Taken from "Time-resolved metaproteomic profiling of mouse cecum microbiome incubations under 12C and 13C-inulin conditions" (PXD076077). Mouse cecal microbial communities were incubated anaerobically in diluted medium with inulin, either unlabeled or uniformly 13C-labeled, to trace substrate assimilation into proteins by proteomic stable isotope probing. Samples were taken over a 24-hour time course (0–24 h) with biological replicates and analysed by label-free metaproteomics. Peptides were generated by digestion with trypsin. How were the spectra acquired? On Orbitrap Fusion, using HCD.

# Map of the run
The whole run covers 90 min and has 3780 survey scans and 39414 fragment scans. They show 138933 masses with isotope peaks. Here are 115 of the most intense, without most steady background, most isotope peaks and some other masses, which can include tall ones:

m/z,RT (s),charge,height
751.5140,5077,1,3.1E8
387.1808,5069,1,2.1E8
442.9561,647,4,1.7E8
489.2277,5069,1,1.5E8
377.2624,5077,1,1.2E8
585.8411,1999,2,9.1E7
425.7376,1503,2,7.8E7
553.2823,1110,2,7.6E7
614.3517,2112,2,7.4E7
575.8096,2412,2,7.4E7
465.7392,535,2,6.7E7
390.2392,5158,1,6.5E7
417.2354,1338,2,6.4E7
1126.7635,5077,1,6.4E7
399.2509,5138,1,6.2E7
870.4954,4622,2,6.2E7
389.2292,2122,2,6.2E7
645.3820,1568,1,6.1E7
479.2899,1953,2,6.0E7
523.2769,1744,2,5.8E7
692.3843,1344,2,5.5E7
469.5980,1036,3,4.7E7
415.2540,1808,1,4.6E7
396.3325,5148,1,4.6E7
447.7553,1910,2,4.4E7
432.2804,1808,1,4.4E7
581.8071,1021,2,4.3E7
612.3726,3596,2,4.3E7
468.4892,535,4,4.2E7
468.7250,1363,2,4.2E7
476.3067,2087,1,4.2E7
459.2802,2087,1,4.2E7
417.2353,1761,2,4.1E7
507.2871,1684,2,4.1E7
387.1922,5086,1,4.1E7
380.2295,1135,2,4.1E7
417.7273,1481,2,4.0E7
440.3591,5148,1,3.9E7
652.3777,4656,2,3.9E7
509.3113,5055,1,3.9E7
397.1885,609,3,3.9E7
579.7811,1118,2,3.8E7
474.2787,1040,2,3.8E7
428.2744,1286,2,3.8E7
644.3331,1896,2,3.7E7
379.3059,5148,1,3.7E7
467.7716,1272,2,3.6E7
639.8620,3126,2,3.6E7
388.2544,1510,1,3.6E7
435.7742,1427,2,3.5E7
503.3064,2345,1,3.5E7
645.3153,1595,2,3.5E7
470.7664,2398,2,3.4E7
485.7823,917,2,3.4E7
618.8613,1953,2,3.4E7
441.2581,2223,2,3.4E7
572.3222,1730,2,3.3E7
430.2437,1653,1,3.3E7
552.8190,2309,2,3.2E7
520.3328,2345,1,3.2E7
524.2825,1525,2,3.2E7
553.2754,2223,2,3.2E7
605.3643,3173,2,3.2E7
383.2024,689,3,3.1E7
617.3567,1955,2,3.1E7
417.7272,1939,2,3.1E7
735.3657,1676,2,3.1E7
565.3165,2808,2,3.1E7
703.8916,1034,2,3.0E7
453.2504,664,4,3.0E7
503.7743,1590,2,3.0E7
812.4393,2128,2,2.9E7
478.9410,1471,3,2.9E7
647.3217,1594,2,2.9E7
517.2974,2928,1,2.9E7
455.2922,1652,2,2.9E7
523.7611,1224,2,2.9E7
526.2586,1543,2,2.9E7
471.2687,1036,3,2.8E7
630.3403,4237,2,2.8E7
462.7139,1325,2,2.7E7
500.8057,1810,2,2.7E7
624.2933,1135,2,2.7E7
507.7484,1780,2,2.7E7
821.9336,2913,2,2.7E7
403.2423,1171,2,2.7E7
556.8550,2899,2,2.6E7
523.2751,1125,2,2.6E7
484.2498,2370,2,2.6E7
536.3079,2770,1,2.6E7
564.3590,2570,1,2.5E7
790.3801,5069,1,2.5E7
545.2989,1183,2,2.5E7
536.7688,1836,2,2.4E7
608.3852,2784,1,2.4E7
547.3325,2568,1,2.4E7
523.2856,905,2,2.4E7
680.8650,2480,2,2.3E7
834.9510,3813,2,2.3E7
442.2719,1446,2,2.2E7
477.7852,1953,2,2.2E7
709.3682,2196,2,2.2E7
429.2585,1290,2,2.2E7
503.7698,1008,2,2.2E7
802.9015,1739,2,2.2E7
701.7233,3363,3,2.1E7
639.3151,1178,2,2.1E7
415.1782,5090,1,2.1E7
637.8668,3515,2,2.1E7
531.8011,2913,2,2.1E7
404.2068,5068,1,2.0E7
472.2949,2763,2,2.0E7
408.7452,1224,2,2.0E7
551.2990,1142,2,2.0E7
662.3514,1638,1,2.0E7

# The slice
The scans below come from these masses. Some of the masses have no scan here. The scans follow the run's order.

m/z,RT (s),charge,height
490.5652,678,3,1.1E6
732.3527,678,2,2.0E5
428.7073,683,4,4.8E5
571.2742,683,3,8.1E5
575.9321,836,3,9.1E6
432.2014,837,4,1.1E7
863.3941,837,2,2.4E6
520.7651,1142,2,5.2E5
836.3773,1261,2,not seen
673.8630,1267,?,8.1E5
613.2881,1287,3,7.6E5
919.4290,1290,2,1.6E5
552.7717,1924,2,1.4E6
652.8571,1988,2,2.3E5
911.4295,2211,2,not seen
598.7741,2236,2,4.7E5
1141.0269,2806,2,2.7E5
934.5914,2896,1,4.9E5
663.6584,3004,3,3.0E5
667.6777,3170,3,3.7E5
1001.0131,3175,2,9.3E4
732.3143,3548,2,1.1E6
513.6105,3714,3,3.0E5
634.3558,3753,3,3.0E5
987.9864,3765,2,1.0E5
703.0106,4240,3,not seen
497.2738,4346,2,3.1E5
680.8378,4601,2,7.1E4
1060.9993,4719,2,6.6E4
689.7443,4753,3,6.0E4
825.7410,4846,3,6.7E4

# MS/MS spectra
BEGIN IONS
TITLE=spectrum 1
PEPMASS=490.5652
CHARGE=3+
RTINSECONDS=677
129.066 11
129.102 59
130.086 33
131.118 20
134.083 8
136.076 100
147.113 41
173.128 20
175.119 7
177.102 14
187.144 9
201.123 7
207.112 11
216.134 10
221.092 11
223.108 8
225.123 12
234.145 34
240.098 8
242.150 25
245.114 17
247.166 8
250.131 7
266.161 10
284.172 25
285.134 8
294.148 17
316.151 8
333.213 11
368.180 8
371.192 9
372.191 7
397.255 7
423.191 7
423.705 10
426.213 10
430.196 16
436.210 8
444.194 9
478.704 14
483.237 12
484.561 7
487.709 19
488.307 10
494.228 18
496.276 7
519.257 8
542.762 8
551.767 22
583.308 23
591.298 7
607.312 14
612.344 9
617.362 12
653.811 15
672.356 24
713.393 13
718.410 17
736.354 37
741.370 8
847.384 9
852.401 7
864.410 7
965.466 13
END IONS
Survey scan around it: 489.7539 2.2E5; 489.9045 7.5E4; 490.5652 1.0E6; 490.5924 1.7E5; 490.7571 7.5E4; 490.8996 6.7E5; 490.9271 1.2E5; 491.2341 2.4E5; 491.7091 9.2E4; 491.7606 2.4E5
Best match: YGFHGTSHSYVSK 99%
Annotated peaks:
y1-H2O: 129.102
y1-NH3: 130.086
imm(Y): 136.076
y1: 147.113
y2-H2O: 216.134
b2: 221.092
y2: 234.145
y3: 333.213
y10^3+: 368.180
y12^3+: 436.210
b8^2+: 444.194
b9-H2O^2+: 478.704
y9^2+: 483.237
precursor-H2O^3+: 484.561
b9^2+: 487.709
y4: 496.276
y10-H2O^2+: 542.762
y10^2+: 551.767
y5: 583.308
y12^2+: 653.811
y9: 965.466

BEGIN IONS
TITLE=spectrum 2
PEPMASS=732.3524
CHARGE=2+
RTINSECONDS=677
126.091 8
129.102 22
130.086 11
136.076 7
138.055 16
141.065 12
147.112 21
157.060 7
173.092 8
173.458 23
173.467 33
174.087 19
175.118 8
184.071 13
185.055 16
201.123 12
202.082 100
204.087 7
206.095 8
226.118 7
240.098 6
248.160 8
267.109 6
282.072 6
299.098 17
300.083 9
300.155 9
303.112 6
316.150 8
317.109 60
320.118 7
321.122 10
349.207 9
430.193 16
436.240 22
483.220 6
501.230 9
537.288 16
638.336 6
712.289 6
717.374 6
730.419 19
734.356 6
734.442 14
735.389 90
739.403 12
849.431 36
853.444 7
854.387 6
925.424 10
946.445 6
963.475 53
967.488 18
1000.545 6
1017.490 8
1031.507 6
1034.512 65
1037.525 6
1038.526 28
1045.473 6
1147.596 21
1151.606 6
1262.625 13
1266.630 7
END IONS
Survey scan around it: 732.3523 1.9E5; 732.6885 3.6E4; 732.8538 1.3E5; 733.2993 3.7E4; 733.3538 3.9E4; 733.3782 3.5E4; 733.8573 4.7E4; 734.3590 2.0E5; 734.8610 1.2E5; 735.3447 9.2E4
Best match: NSDLANNPTTSTTK 99%
Annotated peaks:
y1-H2O: 129.102
y1-NH3: 130.086
y1: 147.112
a2: 174.087
b2-H2O: 184.071
b2-NH3: 185.055
b2: 202.082
y2: 248.160
b3-H2O: 299.098
b3-NH3: 300.083
int DLA: 300.155
int SDL: 316.150
b3: 317.109
y3: 349.207
b4: 430.193
y4: 436.240
b5-H2O: 483.220
b5: 501.230
y5: 537.288
y6: 638.336
b7-NH3: 712.289
y7-H2O: 717.374
y7: 735.389
y8: 849.431
y9-NH3: 946.445
y9: 963.475
y10-NH3: 1017.490
y10: 1034.512
y11: 1147.596
y12: 1262.625

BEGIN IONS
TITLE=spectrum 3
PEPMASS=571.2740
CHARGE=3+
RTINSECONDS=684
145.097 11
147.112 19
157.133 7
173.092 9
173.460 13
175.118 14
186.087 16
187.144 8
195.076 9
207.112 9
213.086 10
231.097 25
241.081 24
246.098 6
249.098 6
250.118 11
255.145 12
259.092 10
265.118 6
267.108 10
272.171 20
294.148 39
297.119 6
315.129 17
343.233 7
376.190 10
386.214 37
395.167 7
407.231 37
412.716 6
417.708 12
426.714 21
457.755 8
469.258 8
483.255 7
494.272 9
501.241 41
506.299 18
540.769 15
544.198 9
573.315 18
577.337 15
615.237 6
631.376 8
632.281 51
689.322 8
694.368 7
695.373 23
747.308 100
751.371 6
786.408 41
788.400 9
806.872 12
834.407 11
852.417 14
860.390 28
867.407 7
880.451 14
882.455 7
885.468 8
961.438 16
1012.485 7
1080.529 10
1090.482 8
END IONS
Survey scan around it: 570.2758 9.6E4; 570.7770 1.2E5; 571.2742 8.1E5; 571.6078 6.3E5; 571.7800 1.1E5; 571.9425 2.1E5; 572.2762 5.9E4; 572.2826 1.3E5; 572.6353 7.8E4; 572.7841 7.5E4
Best match: VKEHQETLDMDNPR 99%
Annotated peaks:
y1: 175.118
int ET-H2O: 213.086
int ET: 231.097
int EH-H2O: 249.098
y2-NH3: 255.145
int EH: 267.108
y2: 272.171
b6^2+: 376.190
y3: 386.214
int EHQ: 395.167
b7-H2O^2+: 417.708
b7^2+: 426.714
b8^2+: 483.255
b4: 494.272
y4: 501.241
b9^2+: 540.769
y5: 632.281
y6: 747.308
b6: 751.371
y13^2+: 806.872
b7-H2O: 834.407
b7: 852.417
y7: 860.390
y8: 961.438
b9: 1080.529
y9: 1090.482

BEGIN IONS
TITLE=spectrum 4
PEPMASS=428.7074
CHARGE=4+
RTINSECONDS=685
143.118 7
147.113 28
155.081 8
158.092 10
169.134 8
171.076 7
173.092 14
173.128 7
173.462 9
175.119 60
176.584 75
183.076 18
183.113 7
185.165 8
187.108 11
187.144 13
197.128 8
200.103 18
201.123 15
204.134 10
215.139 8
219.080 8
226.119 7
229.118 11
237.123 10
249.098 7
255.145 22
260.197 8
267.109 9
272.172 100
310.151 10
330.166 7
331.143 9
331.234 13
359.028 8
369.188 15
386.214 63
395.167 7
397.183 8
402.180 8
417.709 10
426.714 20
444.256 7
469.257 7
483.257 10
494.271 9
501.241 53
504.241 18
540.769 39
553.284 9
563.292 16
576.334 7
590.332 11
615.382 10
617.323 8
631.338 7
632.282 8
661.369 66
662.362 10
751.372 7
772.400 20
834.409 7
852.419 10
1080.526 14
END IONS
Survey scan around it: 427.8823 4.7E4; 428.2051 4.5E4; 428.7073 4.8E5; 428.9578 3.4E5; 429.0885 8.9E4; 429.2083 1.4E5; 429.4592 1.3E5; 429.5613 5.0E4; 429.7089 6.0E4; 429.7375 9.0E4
The same neutral mass as scan 3, at another charge and at about the same time. Recurring here: scan 3's b8^2+, b9, b9^2+, y1, y2, y3, y4 and y5.
Best match: VKEHQETLDMDNPR 99%
Annotated peaks:
y1-NH3: 158.092
y1: 175.119
int TL-CO: 187.144
int TL-H2O: 197.128
int LD-CO: 201.123
int TL: 215.139
int LD: 229.118
int EH-H2O: 249.098
y2-NH3: 255.145
int EH: 267.109
y2: 272.172
int TLD: 330.166
y3-NH3: 369.188
y3: 386.214
int EHQ: 395.167
b7-H2O^2+: 417.709
b7^2+: 426.714
b8^2+: 483.257
b4: 494.271
y4: 501.241
b9^2+: 540.769
y5: 632.282
b6: 751.372
b7-H2O: 834.409
b7: 852.419
b9: 1080.526

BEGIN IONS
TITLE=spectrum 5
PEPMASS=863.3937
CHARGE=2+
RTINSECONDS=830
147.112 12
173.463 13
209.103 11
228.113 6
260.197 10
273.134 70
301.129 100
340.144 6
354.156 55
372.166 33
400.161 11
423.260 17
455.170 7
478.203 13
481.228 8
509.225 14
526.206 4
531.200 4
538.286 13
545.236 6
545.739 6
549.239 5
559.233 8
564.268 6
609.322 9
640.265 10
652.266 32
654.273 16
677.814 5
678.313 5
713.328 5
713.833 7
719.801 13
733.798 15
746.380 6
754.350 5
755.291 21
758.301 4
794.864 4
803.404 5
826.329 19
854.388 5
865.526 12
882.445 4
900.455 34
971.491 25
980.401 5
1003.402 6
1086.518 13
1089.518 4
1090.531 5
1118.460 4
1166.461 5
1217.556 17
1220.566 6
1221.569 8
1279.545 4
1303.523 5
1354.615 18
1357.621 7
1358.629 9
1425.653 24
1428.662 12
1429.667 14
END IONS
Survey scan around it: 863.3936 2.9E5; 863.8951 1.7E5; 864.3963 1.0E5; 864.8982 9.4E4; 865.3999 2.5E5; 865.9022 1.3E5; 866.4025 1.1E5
Best match: HYAHMDAPGHADYIK 99%
Annotated peaks:
y1: 147.112
int AH: 209.103
y2: 260.197
a2: 273.134
b2: 301.129
int AHM: 340.144
b3-H2O: 354.156
b3: 372.166
y3: 423.260
int AHMD: 455.170
int PGHAD: 478.203
a4: 481.228
b4: 509.225
y4: 538.286
b10^2+: 559.233
y5: 609.322
b5: 640.265
b12^2+: 652.266
y12^2+: 677.814
y12^2+ isotope: 678.313
y13^2+: 713.328
y13^2+ isotope: 713.833
b13^2+: 733.798
y6: 746.380
b6: 755.291
y14^2+: 794.864
y7: 803.404
b7: 826.329
precursor-H2O^2+: 854.388
y8-H2O: 882.445
y8: 900.455
y9: 971.491
b9: 980.401
y10: 1086.518
y11: 1217.556
b12: 1303.523
y12: 1354.615
y13: 1425.653

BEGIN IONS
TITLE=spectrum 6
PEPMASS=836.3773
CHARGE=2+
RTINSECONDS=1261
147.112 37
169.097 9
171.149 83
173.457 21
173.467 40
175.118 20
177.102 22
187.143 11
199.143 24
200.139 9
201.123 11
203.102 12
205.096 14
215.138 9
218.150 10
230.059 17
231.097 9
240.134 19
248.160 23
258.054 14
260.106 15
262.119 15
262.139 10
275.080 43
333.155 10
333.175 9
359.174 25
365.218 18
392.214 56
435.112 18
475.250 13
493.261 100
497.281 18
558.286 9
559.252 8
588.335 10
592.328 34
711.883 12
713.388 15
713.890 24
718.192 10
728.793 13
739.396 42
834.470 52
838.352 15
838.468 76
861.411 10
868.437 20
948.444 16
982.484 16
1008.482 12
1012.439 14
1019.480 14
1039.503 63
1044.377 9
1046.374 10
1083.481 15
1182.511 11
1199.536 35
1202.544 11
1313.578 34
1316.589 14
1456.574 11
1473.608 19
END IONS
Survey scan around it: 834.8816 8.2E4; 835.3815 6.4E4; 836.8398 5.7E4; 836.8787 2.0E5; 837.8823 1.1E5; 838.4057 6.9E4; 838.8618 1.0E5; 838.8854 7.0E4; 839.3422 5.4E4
Best match: VVC(cam)NC(cam)GNEFVTGSTK 99%
Annotated peaks:
y1: 147.112
a2: 171.149
b2: 199.143
int VT: 201.123
y2: 248.160
int VC(cam): 260.106
int C(cam)N: 275.080
b3: 359.174
y4: 392.214
int C(cam)NC(cam): 435.112
y5-H2O: 475.250
y5: 493.261
y6: 592.328
y13-NH3^2+: 728.793
y7: 739.396
y8: 868.437
y9: 982.484
y10: 1039.503
y11-NH3: 1182.511
y11: 1199.536
y12: 1313.578
y13-NH3: 1456.574
y13: 1473.608

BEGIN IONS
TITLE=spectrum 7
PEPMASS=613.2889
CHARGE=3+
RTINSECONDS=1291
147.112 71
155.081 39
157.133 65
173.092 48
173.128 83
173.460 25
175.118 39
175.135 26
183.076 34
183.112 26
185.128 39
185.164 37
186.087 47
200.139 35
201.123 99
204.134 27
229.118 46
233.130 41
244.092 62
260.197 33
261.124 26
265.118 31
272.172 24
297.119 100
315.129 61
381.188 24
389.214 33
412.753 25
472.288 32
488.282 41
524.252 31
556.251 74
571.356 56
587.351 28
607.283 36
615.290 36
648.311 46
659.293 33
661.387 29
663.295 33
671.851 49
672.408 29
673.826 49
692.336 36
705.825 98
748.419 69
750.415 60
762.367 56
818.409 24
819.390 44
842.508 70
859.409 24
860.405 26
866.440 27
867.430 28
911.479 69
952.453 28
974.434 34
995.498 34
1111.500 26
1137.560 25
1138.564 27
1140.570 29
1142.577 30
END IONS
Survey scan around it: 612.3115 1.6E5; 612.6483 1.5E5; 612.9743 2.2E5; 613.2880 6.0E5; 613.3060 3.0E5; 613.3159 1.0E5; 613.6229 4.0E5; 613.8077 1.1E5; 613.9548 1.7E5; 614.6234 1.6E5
Best match: EQGLDAIHDTVHEM(ox)AR 98%
Annotated peaks:
y1: 175.118
b3-H2O: 297.119
b3: 315.129
y9-CH4SO^2+: 524.252
y9^2+: 556.251
precursor-H2O^3+: 607.283
y11^2+: 648.311
y5: 659.293
y12-CH4SO^2+: 673.826
y12^2+: 705.825
y13^2+: 762.367
y7: 859.409
y7 isotope: 860.405
y8: 974.434
y9: 1111.500

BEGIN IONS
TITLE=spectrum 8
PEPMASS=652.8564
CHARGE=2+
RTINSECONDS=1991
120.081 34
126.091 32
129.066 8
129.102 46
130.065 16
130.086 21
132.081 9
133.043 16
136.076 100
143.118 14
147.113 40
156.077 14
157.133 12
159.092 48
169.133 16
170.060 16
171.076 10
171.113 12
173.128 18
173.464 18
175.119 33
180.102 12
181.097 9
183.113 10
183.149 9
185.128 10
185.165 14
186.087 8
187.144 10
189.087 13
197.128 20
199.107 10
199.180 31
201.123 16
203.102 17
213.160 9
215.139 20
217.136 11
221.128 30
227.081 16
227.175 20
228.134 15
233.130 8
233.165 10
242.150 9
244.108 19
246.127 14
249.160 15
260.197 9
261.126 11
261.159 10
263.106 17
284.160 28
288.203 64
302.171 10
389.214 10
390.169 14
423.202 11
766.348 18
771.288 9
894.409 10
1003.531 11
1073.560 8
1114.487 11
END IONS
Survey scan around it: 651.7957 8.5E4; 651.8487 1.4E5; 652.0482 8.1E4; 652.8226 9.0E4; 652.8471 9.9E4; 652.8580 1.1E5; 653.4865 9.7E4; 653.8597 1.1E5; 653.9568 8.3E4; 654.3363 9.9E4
Best match: TSIATDTIINQK 90%
Annotated peaks:
y1-H2O: 129.102
y1-NH3: 130.086
y1: 147.113
b2-H2O: 171.076
b2: 189.087
b3-H2O: 284.160
b3: 302.171
y3: 389.214
y9: 1003.531

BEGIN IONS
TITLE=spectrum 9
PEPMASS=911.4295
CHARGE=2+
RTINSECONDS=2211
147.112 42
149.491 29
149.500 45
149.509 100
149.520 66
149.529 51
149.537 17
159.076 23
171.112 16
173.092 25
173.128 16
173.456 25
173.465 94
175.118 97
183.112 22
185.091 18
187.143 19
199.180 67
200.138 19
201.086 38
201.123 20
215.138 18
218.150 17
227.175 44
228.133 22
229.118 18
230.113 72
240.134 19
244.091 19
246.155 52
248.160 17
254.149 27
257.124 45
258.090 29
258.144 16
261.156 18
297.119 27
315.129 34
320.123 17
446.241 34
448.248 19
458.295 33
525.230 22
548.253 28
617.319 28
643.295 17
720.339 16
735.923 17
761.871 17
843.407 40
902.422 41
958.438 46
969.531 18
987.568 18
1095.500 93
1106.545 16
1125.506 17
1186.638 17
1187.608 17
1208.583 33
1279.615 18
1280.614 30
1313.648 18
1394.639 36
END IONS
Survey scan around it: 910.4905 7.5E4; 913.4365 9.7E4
Compared with scan 7, this peptide measures about 16.00 Da lighter. Recurring here: scan 7's b3 and y1. Moved by the same mass, divided by the ion's charge: that scan's y5 to 643.295, y7 to 843.407, y8 to 958.438, y9 to 1095.500, y9^2+ to 548.253.
Best match: EQGLDAIHDTVHEMAR 99%
Annotated peaks:
y1: 175.118
a2: 230.113
y2: 246.155
b3-H2O: 297.119
b3: 315.129
b5-H2O: 525.230
y9^2+: 548.253
y5: 643.295
y7: 843.407
precursor-H2O^2+: 902.422
y8: 958.438
y9: 1095.500
y10: 1208.583
y11: 1279.615
y12: 1394.639

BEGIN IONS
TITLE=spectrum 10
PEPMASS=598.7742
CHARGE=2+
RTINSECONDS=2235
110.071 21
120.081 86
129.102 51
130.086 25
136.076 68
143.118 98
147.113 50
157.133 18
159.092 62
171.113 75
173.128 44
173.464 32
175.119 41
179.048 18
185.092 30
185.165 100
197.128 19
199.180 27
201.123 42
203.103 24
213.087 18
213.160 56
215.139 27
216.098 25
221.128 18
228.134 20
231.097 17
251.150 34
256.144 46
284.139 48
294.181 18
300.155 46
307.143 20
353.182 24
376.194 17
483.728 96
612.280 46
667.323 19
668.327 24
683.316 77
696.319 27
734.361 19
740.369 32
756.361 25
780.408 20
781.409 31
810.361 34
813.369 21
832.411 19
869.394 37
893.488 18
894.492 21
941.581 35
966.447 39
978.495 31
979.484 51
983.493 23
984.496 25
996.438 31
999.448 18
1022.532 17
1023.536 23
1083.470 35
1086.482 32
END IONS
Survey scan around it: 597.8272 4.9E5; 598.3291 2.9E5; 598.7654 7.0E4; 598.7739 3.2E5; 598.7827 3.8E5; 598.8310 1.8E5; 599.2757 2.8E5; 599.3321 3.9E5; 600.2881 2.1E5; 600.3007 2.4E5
Best match: ETPWAGTFC(cam)K 99%
Annotated peaks:
imm(F): 120.081
y1-H2O: 129.102
y1-NH3: 130.086
y1: 147.113
imm(W): 159.092
a2: 203.103
b2-H2O: 213.087
b2: 231.097
a3: 300.155
y2: 307.143
y8^2+: 483.728
y5: 612.280
y6: 683.316
y7: 869.394
y8: 966.447

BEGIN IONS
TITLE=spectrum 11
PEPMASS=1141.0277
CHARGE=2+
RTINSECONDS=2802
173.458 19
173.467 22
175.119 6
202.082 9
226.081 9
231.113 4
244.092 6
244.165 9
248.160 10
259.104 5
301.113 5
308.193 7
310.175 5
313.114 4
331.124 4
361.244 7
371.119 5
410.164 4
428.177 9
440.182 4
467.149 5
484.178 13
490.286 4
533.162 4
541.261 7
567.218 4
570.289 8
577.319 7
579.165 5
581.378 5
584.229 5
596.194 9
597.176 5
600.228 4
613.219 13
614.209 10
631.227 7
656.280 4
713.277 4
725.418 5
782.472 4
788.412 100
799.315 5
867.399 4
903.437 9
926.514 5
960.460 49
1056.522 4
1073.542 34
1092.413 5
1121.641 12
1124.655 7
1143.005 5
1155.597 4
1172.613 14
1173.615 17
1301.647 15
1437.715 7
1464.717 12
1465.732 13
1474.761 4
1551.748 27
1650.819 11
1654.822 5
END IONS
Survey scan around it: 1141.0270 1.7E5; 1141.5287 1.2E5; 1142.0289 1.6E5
Best match: ENSNGEVSYEVLGDPNSEITK 99%
Annotated peaks:
int NS: 202.082
b2-H2O: 226.081
b2: 244.092
y2: 248.160
int SNG: 259.104
int NGE: 301.113
b3-H2O: 313.114
b3: 331.124
y3: 361.244
int PNSE: 428.177
b5-H2O: 484.178
y4: 490.286
int PNSEI: 541.261
y5: 577.319
b6-H2O: 613.219
b6-NH3: 614.209
b6: 631.227
b7-NH3: 713.277
y7: 788.412
b8-H2O: 799.315
y8: 903.437
y9: 960.460
y10-NH3: 1056.522
y10: 1073.542
b10-NH3: 1092.413
y11: 1172.613
y11 isotope: 1173.615
y12: 1301.647
y13: 1464.717
y13 isotope: 1465.732
y14: 1551.748
y15: 1650.819

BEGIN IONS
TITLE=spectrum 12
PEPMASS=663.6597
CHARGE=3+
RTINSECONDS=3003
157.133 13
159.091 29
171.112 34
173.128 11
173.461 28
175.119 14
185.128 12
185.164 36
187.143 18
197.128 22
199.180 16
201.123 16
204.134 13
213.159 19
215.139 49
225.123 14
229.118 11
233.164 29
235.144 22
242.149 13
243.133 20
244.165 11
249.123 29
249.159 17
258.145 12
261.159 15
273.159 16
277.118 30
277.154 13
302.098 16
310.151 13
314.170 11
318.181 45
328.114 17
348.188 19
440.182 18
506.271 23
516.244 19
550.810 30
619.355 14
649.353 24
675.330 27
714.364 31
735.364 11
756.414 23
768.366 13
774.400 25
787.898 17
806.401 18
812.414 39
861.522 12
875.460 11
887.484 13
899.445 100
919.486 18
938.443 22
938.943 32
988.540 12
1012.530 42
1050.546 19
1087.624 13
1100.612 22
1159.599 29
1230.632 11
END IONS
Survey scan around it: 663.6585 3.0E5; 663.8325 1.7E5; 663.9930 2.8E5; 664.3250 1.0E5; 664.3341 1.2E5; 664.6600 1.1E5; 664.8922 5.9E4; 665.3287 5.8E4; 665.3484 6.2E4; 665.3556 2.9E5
Best match: TAHELGC(cam)DTFVHISFPR isolated at M+2 65%
Annotated peaks:
y1: 175.119
b3: 310.151
y4: 506.271
y5: 619.355
y6: 756.414

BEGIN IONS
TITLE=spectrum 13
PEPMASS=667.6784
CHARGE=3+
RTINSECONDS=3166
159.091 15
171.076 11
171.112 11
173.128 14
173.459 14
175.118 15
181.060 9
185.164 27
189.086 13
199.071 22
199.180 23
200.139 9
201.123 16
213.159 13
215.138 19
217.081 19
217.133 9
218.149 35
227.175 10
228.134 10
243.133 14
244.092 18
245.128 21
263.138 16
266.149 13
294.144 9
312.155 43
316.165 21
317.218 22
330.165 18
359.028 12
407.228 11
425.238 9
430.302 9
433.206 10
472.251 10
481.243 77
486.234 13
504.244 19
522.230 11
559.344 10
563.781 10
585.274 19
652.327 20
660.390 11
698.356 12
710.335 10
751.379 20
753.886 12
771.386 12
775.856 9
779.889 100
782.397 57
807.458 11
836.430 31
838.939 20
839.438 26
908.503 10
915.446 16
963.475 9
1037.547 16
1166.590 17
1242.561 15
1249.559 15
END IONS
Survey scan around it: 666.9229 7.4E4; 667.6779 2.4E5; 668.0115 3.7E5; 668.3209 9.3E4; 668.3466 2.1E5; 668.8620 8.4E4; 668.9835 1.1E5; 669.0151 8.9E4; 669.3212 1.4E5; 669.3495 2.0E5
Best match: ESLLGPTHEETFTEIVAK 99%
Annotated peaks:
a2: 189.086
b2-H2O: 199.071
y2-H2O: 200.139
y2-NH3: 201.123
b2: 217.081
y2: 218.149
b3-H2O: 312.155
y3: 317.218
b3: 330.165
b4-H2O: 425.238
y4: 430.302
y5: 559.344
y11^2+: 652.327
y6: 660.390
y13^2+: 751.379
y14^2+: 779.889
y7: 807.458
y15^2+: 836.430
y8: 908.503
y9: 1037.547
y10: 1166.590

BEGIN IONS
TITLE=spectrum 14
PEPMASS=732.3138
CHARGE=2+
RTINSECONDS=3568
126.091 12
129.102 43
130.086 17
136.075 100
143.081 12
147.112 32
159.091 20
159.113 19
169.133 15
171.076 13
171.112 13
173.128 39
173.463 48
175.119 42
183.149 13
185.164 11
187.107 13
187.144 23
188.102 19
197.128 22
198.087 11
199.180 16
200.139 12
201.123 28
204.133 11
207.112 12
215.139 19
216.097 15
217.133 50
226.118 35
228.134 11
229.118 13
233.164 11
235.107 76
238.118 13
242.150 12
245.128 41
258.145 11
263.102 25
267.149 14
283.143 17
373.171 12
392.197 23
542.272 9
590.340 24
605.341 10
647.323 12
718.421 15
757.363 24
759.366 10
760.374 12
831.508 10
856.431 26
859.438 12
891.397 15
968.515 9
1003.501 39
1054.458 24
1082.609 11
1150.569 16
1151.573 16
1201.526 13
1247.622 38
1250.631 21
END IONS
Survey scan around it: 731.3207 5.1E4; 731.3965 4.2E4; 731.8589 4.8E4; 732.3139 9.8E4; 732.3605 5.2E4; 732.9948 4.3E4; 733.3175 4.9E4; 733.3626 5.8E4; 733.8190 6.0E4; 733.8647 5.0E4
Best match: DFFYEDLEEEK 99%
Annotated peaks:
y1-H2O: 129.102
y1-NH3: 130.086
imm(Y): 136.075
y1: 147.112
a2: 235.107
y2-H2O: 258.145
b2: 263.102
y6-NH3^2+: 373.171
y5: 647.323
y7: 891.397
y8: 1054.458
y9: 1201.526

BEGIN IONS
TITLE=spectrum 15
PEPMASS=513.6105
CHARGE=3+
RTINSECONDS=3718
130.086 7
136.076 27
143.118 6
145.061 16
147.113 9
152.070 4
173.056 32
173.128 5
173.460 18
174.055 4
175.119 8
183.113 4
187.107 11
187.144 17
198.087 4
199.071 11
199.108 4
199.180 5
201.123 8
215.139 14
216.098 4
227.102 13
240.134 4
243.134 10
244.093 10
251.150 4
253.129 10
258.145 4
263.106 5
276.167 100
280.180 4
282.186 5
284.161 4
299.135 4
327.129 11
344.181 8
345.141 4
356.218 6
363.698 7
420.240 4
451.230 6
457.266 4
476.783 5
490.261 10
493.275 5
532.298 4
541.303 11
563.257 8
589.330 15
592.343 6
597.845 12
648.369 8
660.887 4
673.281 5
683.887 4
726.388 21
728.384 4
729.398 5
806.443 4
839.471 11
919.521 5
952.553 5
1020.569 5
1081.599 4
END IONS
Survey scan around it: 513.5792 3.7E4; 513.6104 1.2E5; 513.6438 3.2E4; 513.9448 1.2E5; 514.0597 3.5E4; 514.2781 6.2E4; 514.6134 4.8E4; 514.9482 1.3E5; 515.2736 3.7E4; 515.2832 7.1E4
Best match: N(deam)GATLEILHVVDTR 98%
Annotated peaks:
a2: 145.061
b2: 173.056
y1: 175.119
int TL-CO: 187.144
int TL: 215.139
a3: 216.098
int LE: 243.134
b3: 244.093
int LH: 251.150
y2: 276.167
b4-H2O: 327.129
int TLE: 344.181
b4: 345.141
int LEI: 356.218
y6^2+: 363.698
y7^2+: 420.240
int HVVD: 451.230
int TLEI: 457.266
y8^2+: 476.783
y4: 490.261
int EILH: 493.275
y9-H2O^2+: 532.298
y9^2+: 541.303
y5: 589.330
y10^2+: 597.845
y11^2+: 648.369
y12^2+: 683.887
y6: 726.388
y7: 839.471
y8: 952.553
y9: 1081.599

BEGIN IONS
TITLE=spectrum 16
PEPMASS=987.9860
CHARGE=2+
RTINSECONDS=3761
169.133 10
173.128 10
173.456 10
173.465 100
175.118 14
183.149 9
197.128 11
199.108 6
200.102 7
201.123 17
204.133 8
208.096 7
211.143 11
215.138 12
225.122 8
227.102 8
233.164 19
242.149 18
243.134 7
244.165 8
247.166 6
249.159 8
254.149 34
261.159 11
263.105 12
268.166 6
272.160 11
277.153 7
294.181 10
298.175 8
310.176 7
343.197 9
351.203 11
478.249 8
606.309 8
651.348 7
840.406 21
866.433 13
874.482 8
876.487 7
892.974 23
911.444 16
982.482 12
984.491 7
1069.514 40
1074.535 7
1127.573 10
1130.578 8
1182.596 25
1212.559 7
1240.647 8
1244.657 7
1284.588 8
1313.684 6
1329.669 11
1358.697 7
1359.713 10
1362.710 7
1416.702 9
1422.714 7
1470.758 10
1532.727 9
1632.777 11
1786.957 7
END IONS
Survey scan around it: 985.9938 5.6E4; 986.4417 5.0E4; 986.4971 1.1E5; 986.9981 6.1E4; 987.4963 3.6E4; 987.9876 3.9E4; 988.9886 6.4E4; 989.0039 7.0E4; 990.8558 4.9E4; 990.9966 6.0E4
Best match: ASLATDSFLSAASFQETTK 99%
Annotated peaks:
a3: 244.165
b3-H2O: 254.149
b3: 272.160
b4: 343.197
y4: 478.249
y5: 606.309
y7: 840.406
y8: 911.444
y9: 982.482
y10: 1069.514
y11: 1182.596
y12: 1329.669
y13: 1416.702
y15: 1632.777

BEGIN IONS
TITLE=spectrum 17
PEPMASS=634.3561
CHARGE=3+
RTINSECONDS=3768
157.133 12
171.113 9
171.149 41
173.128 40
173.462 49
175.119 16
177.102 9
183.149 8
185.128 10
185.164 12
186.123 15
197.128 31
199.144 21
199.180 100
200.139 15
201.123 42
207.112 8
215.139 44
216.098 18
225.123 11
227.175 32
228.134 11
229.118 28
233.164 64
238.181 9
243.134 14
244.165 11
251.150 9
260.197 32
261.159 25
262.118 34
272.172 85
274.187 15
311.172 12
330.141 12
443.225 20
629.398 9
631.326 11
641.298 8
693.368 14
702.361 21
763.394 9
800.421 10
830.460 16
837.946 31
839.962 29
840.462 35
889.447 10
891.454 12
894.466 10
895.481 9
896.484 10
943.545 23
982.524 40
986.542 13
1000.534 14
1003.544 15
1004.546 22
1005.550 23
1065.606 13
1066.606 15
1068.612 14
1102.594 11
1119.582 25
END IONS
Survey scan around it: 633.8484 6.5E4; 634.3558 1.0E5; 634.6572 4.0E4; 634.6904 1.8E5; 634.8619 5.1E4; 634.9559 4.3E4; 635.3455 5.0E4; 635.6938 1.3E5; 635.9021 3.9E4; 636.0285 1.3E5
Best match: LLSQNLIHPAYDYILK 90%
Annotated peaks:
a2: 199.180
b2: 227.175
y2: 260.197
y14^2+: 837.946
y8: 982.524
y9: 1119.582

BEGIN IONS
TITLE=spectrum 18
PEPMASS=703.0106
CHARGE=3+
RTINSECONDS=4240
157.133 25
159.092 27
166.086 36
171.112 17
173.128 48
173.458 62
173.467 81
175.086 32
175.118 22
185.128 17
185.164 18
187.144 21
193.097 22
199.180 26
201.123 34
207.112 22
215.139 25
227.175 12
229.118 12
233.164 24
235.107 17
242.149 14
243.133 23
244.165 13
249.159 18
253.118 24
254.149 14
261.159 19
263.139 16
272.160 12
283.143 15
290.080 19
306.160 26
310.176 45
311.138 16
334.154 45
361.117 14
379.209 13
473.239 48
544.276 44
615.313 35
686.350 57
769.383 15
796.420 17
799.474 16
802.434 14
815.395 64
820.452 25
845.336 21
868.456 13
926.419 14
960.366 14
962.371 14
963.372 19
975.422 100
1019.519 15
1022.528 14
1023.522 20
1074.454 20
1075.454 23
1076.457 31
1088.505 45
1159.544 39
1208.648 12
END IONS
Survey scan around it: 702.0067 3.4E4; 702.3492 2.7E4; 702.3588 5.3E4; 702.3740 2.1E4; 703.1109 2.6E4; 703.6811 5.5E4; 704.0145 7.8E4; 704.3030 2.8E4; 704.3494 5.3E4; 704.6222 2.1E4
Best match: DKDAIVATMALC(cam)EAAAYYK isolated at M+3 99%
Annotated peaks:
int VAT-H2O: 254.149
b5-H2O^2+: 263.139
int VAT: 272.160
y2: 310.176
int C(cam)EA: 361.117
y3: 473.239
y4: 544.276
y5: 615.313
y6: 686.350
b8-H2O: 796.420
y7: 815.395
y8: 975.422
y9: 1088.505
y10: 1159.544

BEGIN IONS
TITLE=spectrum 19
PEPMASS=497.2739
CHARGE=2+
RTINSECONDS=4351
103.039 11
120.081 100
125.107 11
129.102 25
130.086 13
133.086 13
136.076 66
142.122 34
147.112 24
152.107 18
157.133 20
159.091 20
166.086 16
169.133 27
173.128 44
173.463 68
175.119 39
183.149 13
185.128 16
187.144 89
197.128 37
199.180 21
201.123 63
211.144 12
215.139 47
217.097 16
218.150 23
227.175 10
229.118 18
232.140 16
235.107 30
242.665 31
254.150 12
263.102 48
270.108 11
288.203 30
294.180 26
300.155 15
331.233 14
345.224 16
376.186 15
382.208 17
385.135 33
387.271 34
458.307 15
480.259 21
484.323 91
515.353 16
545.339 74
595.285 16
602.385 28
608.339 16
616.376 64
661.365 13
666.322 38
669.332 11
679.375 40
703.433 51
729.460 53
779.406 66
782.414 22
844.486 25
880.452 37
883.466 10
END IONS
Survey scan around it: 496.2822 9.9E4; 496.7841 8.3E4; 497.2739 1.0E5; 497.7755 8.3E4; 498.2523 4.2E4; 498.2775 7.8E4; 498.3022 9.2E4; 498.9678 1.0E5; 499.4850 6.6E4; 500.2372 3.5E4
Best match: LTIADWFK 50% / LTLADWFK 50%
I/L variants: identical fragment masses.
Annotated peaks, taking the likeliest candidate:
imm(F): 120.081
y1-H2O: 129.102
y1-NH3: 130.086
y1: 147.112
imm(W): 159.091
a2: 187.144
b2-H2O: 197.128
b2: 215.139
y2: 294.180
int IAD: 300.155
y3: 480.259
y4: 595.285
y5: 666.322
y6: 779.406
y7: 880.452

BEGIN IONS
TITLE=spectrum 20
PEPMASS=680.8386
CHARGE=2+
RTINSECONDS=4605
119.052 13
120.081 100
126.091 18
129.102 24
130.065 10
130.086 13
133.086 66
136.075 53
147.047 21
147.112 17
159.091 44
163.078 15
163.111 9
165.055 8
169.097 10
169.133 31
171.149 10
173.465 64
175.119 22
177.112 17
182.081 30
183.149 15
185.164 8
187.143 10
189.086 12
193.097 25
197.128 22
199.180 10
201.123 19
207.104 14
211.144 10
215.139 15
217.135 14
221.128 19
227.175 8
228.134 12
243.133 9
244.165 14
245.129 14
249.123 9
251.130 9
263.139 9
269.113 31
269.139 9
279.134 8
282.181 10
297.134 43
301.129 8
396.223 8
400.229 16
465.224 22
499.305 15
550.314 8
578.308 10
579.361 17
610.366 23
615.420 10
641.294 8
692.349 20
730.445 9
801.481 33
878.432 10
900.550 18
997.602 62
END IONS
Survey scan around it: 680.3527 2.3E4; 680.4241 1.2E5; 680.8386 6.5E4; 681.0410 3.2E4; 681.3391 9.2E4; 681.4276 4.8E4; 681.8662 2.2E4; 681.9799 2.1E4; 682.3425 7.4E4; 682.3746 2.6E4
Best match: no peptide assigned

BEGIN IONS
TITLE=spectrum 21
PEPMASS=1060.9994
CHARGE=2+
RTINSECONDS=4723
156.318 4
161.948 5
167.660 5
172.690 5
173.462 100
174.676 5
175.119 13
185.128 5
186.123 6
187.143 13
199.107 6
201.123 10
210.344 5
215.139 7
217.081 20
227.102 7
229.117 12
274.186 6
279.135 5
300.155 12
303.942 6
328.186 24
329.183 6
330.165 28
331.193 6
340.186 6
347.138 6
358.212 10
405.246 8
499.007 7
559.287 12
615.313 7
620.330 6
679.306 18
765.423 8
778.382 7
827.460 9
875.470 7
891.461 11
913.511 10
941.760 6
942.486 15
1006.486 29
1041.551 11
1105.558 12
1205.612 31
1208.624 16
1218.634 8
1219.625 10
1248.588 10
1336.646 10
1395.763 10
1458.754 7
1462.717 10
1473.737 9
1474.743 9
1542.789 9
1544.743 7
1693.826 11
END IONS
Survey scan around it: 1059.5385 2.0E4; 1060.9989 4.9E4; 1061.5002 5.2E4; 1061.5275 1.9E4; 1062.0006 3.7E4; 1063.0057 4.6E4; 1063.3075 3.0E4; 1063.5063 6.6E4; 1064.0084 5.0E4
Best match: TDLVDDDELVDLVEM(ox)EVR 99%
Annotated peaks:
y1: 175.119
b2: 217.081
y2: 274.186
int DLV: 328.186
b3: 330.165
y5: 679.306
y6: 778.382
y7-CH4SO: 827.460
y7: 891.461
y8-CH4SO: 942.486
y8: 1006.486
y9-CH4SO: 1041.551
y9: 1105.558
y10: 1218.634
y12: 1462.717

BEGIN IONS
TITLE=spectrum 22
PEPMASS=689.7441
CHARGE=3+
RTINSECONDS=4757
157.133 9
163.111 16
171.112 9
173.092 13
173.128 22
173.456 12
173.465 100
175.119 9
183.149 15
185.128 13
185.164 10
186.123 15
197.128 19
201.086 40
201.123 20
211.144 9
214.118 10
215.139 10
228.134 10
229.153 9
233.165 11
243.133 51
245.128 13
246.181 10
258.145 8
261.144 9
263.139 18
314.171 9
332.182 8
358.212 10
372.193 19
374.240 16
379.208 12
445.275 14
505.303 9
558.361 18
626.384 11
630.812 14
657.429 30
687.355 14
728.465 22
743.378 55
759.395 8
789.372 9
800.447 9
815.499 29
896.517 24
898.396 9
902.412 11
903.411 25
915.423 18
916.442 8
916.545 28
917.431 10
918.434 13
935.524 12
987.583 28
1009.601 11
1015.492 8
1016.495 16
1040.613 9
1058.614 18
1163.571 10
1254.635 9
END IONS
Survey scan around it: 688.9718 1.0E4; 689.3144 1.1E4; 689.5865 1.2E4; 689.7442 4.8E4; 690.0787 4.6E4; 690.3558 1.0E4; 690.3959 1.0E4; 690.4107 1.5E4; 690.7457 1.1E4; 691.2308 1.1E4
Best match: IGLGSVVVGNIAATSAVIAGAVK 99%
Annotated peaks:
b2: 171.112
int GLG: 228.134
y2-NH3: 229.153
y2: 246.181
int LGS: 258.145
y4: 374.240
y5: 445.275
y6: 558.361
b7: 626.384
y7: 657.429
y8: 728.465
y9: 815.499
b10: 896.517
y10: 916.545
y11: 987.583
b11: 1009.601
y12-H2O: 1040.613
y12: 1058.614

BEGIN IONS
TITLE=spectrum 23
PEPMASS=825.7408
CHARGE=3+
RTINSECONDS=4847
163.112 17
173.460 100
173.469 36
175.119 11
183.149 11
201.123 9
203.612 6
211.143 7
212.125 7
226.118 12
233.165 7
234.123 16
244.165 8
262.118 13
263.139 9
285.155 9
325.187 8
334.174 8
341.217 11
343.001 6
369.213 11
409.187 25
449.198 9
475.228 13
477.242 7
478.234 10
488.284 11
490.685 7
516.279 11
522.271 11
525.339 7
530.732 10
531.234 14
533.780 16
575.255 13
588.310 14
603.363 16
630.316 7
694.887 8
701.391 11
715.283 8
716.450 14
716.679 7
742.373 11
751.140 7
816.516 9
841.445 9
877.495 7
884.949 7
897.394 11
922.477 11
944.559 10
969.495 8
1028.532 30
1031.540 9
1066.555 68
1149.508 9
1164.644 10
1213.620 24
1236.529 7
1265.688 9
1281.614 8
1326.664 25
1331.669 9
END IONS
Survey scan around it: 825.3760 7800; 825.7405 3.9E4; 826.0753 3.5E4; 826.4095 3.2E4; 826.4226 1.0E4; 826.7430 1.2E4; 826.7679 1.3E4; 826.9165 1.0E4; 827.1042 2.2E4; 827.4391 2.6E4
Best match: none found

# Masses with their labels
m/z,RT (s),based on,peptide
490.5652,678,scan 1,YGFHGTSHSYVSK
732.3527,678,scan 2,NSDLANNPTTSTTK
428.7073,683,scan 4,VKEHQETLDMDNPR
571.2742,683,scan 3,VKEHQETLDMDNPR
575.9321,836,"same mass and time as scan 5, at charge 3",HYAHMDAPGHADYIK
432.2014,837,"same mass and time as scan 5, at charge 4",HYAHMDAPGHADYIK
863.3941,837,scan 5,HYAHMDAPGHADYIK
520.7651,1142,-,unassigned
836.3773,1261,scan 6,VVC(cam)NC(cam)GNEFVTGSTK
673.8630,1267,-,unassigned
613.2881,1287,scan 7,EQGLDAIHDTVHEM(ox)AR
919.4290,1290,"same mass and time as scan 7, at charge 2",EQGLDAIHDTVHEM(ox)AR
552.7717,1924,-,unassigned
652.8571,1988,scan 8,TSIATDTIINQK
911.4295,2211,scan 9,EQGLDAIHDTVHEMAR
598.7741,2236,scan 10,ETPWAGTFC(cam)K
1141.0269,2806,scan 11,ENSNGEVSYEVLGDPNSEITK
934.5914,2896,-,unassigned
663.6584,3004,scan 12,TAHELGC(cam)DTFVHISFPR isolated at M+2 (uncertain)
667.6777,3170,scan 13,ESLLGPTHEETFTEIVAK
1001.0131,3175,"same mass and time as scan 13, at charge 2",ESLLGPTHEETFTEIVAK
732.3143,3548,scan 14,DFFYEDLEEEK
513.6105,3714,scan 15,N(deam)GATLEILHVVDTR
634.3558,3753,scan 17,LLSQNLIHPAYDYILK
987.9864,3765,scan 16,ASLATDSFLSAASFQETTK
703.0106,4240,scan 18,DKDAIVATMALC(cam)EAAAYYK isolated at M+3
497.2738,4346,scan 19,LTIADWFK (I or L uncertain)
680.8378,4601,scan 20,unassigned
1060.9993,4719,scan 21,TDLVDDDELVDLVEM(ox)EVR
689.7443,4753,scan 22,IGLGSVVVGNIAATSAVIAGAVK
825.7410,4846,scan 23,unassigned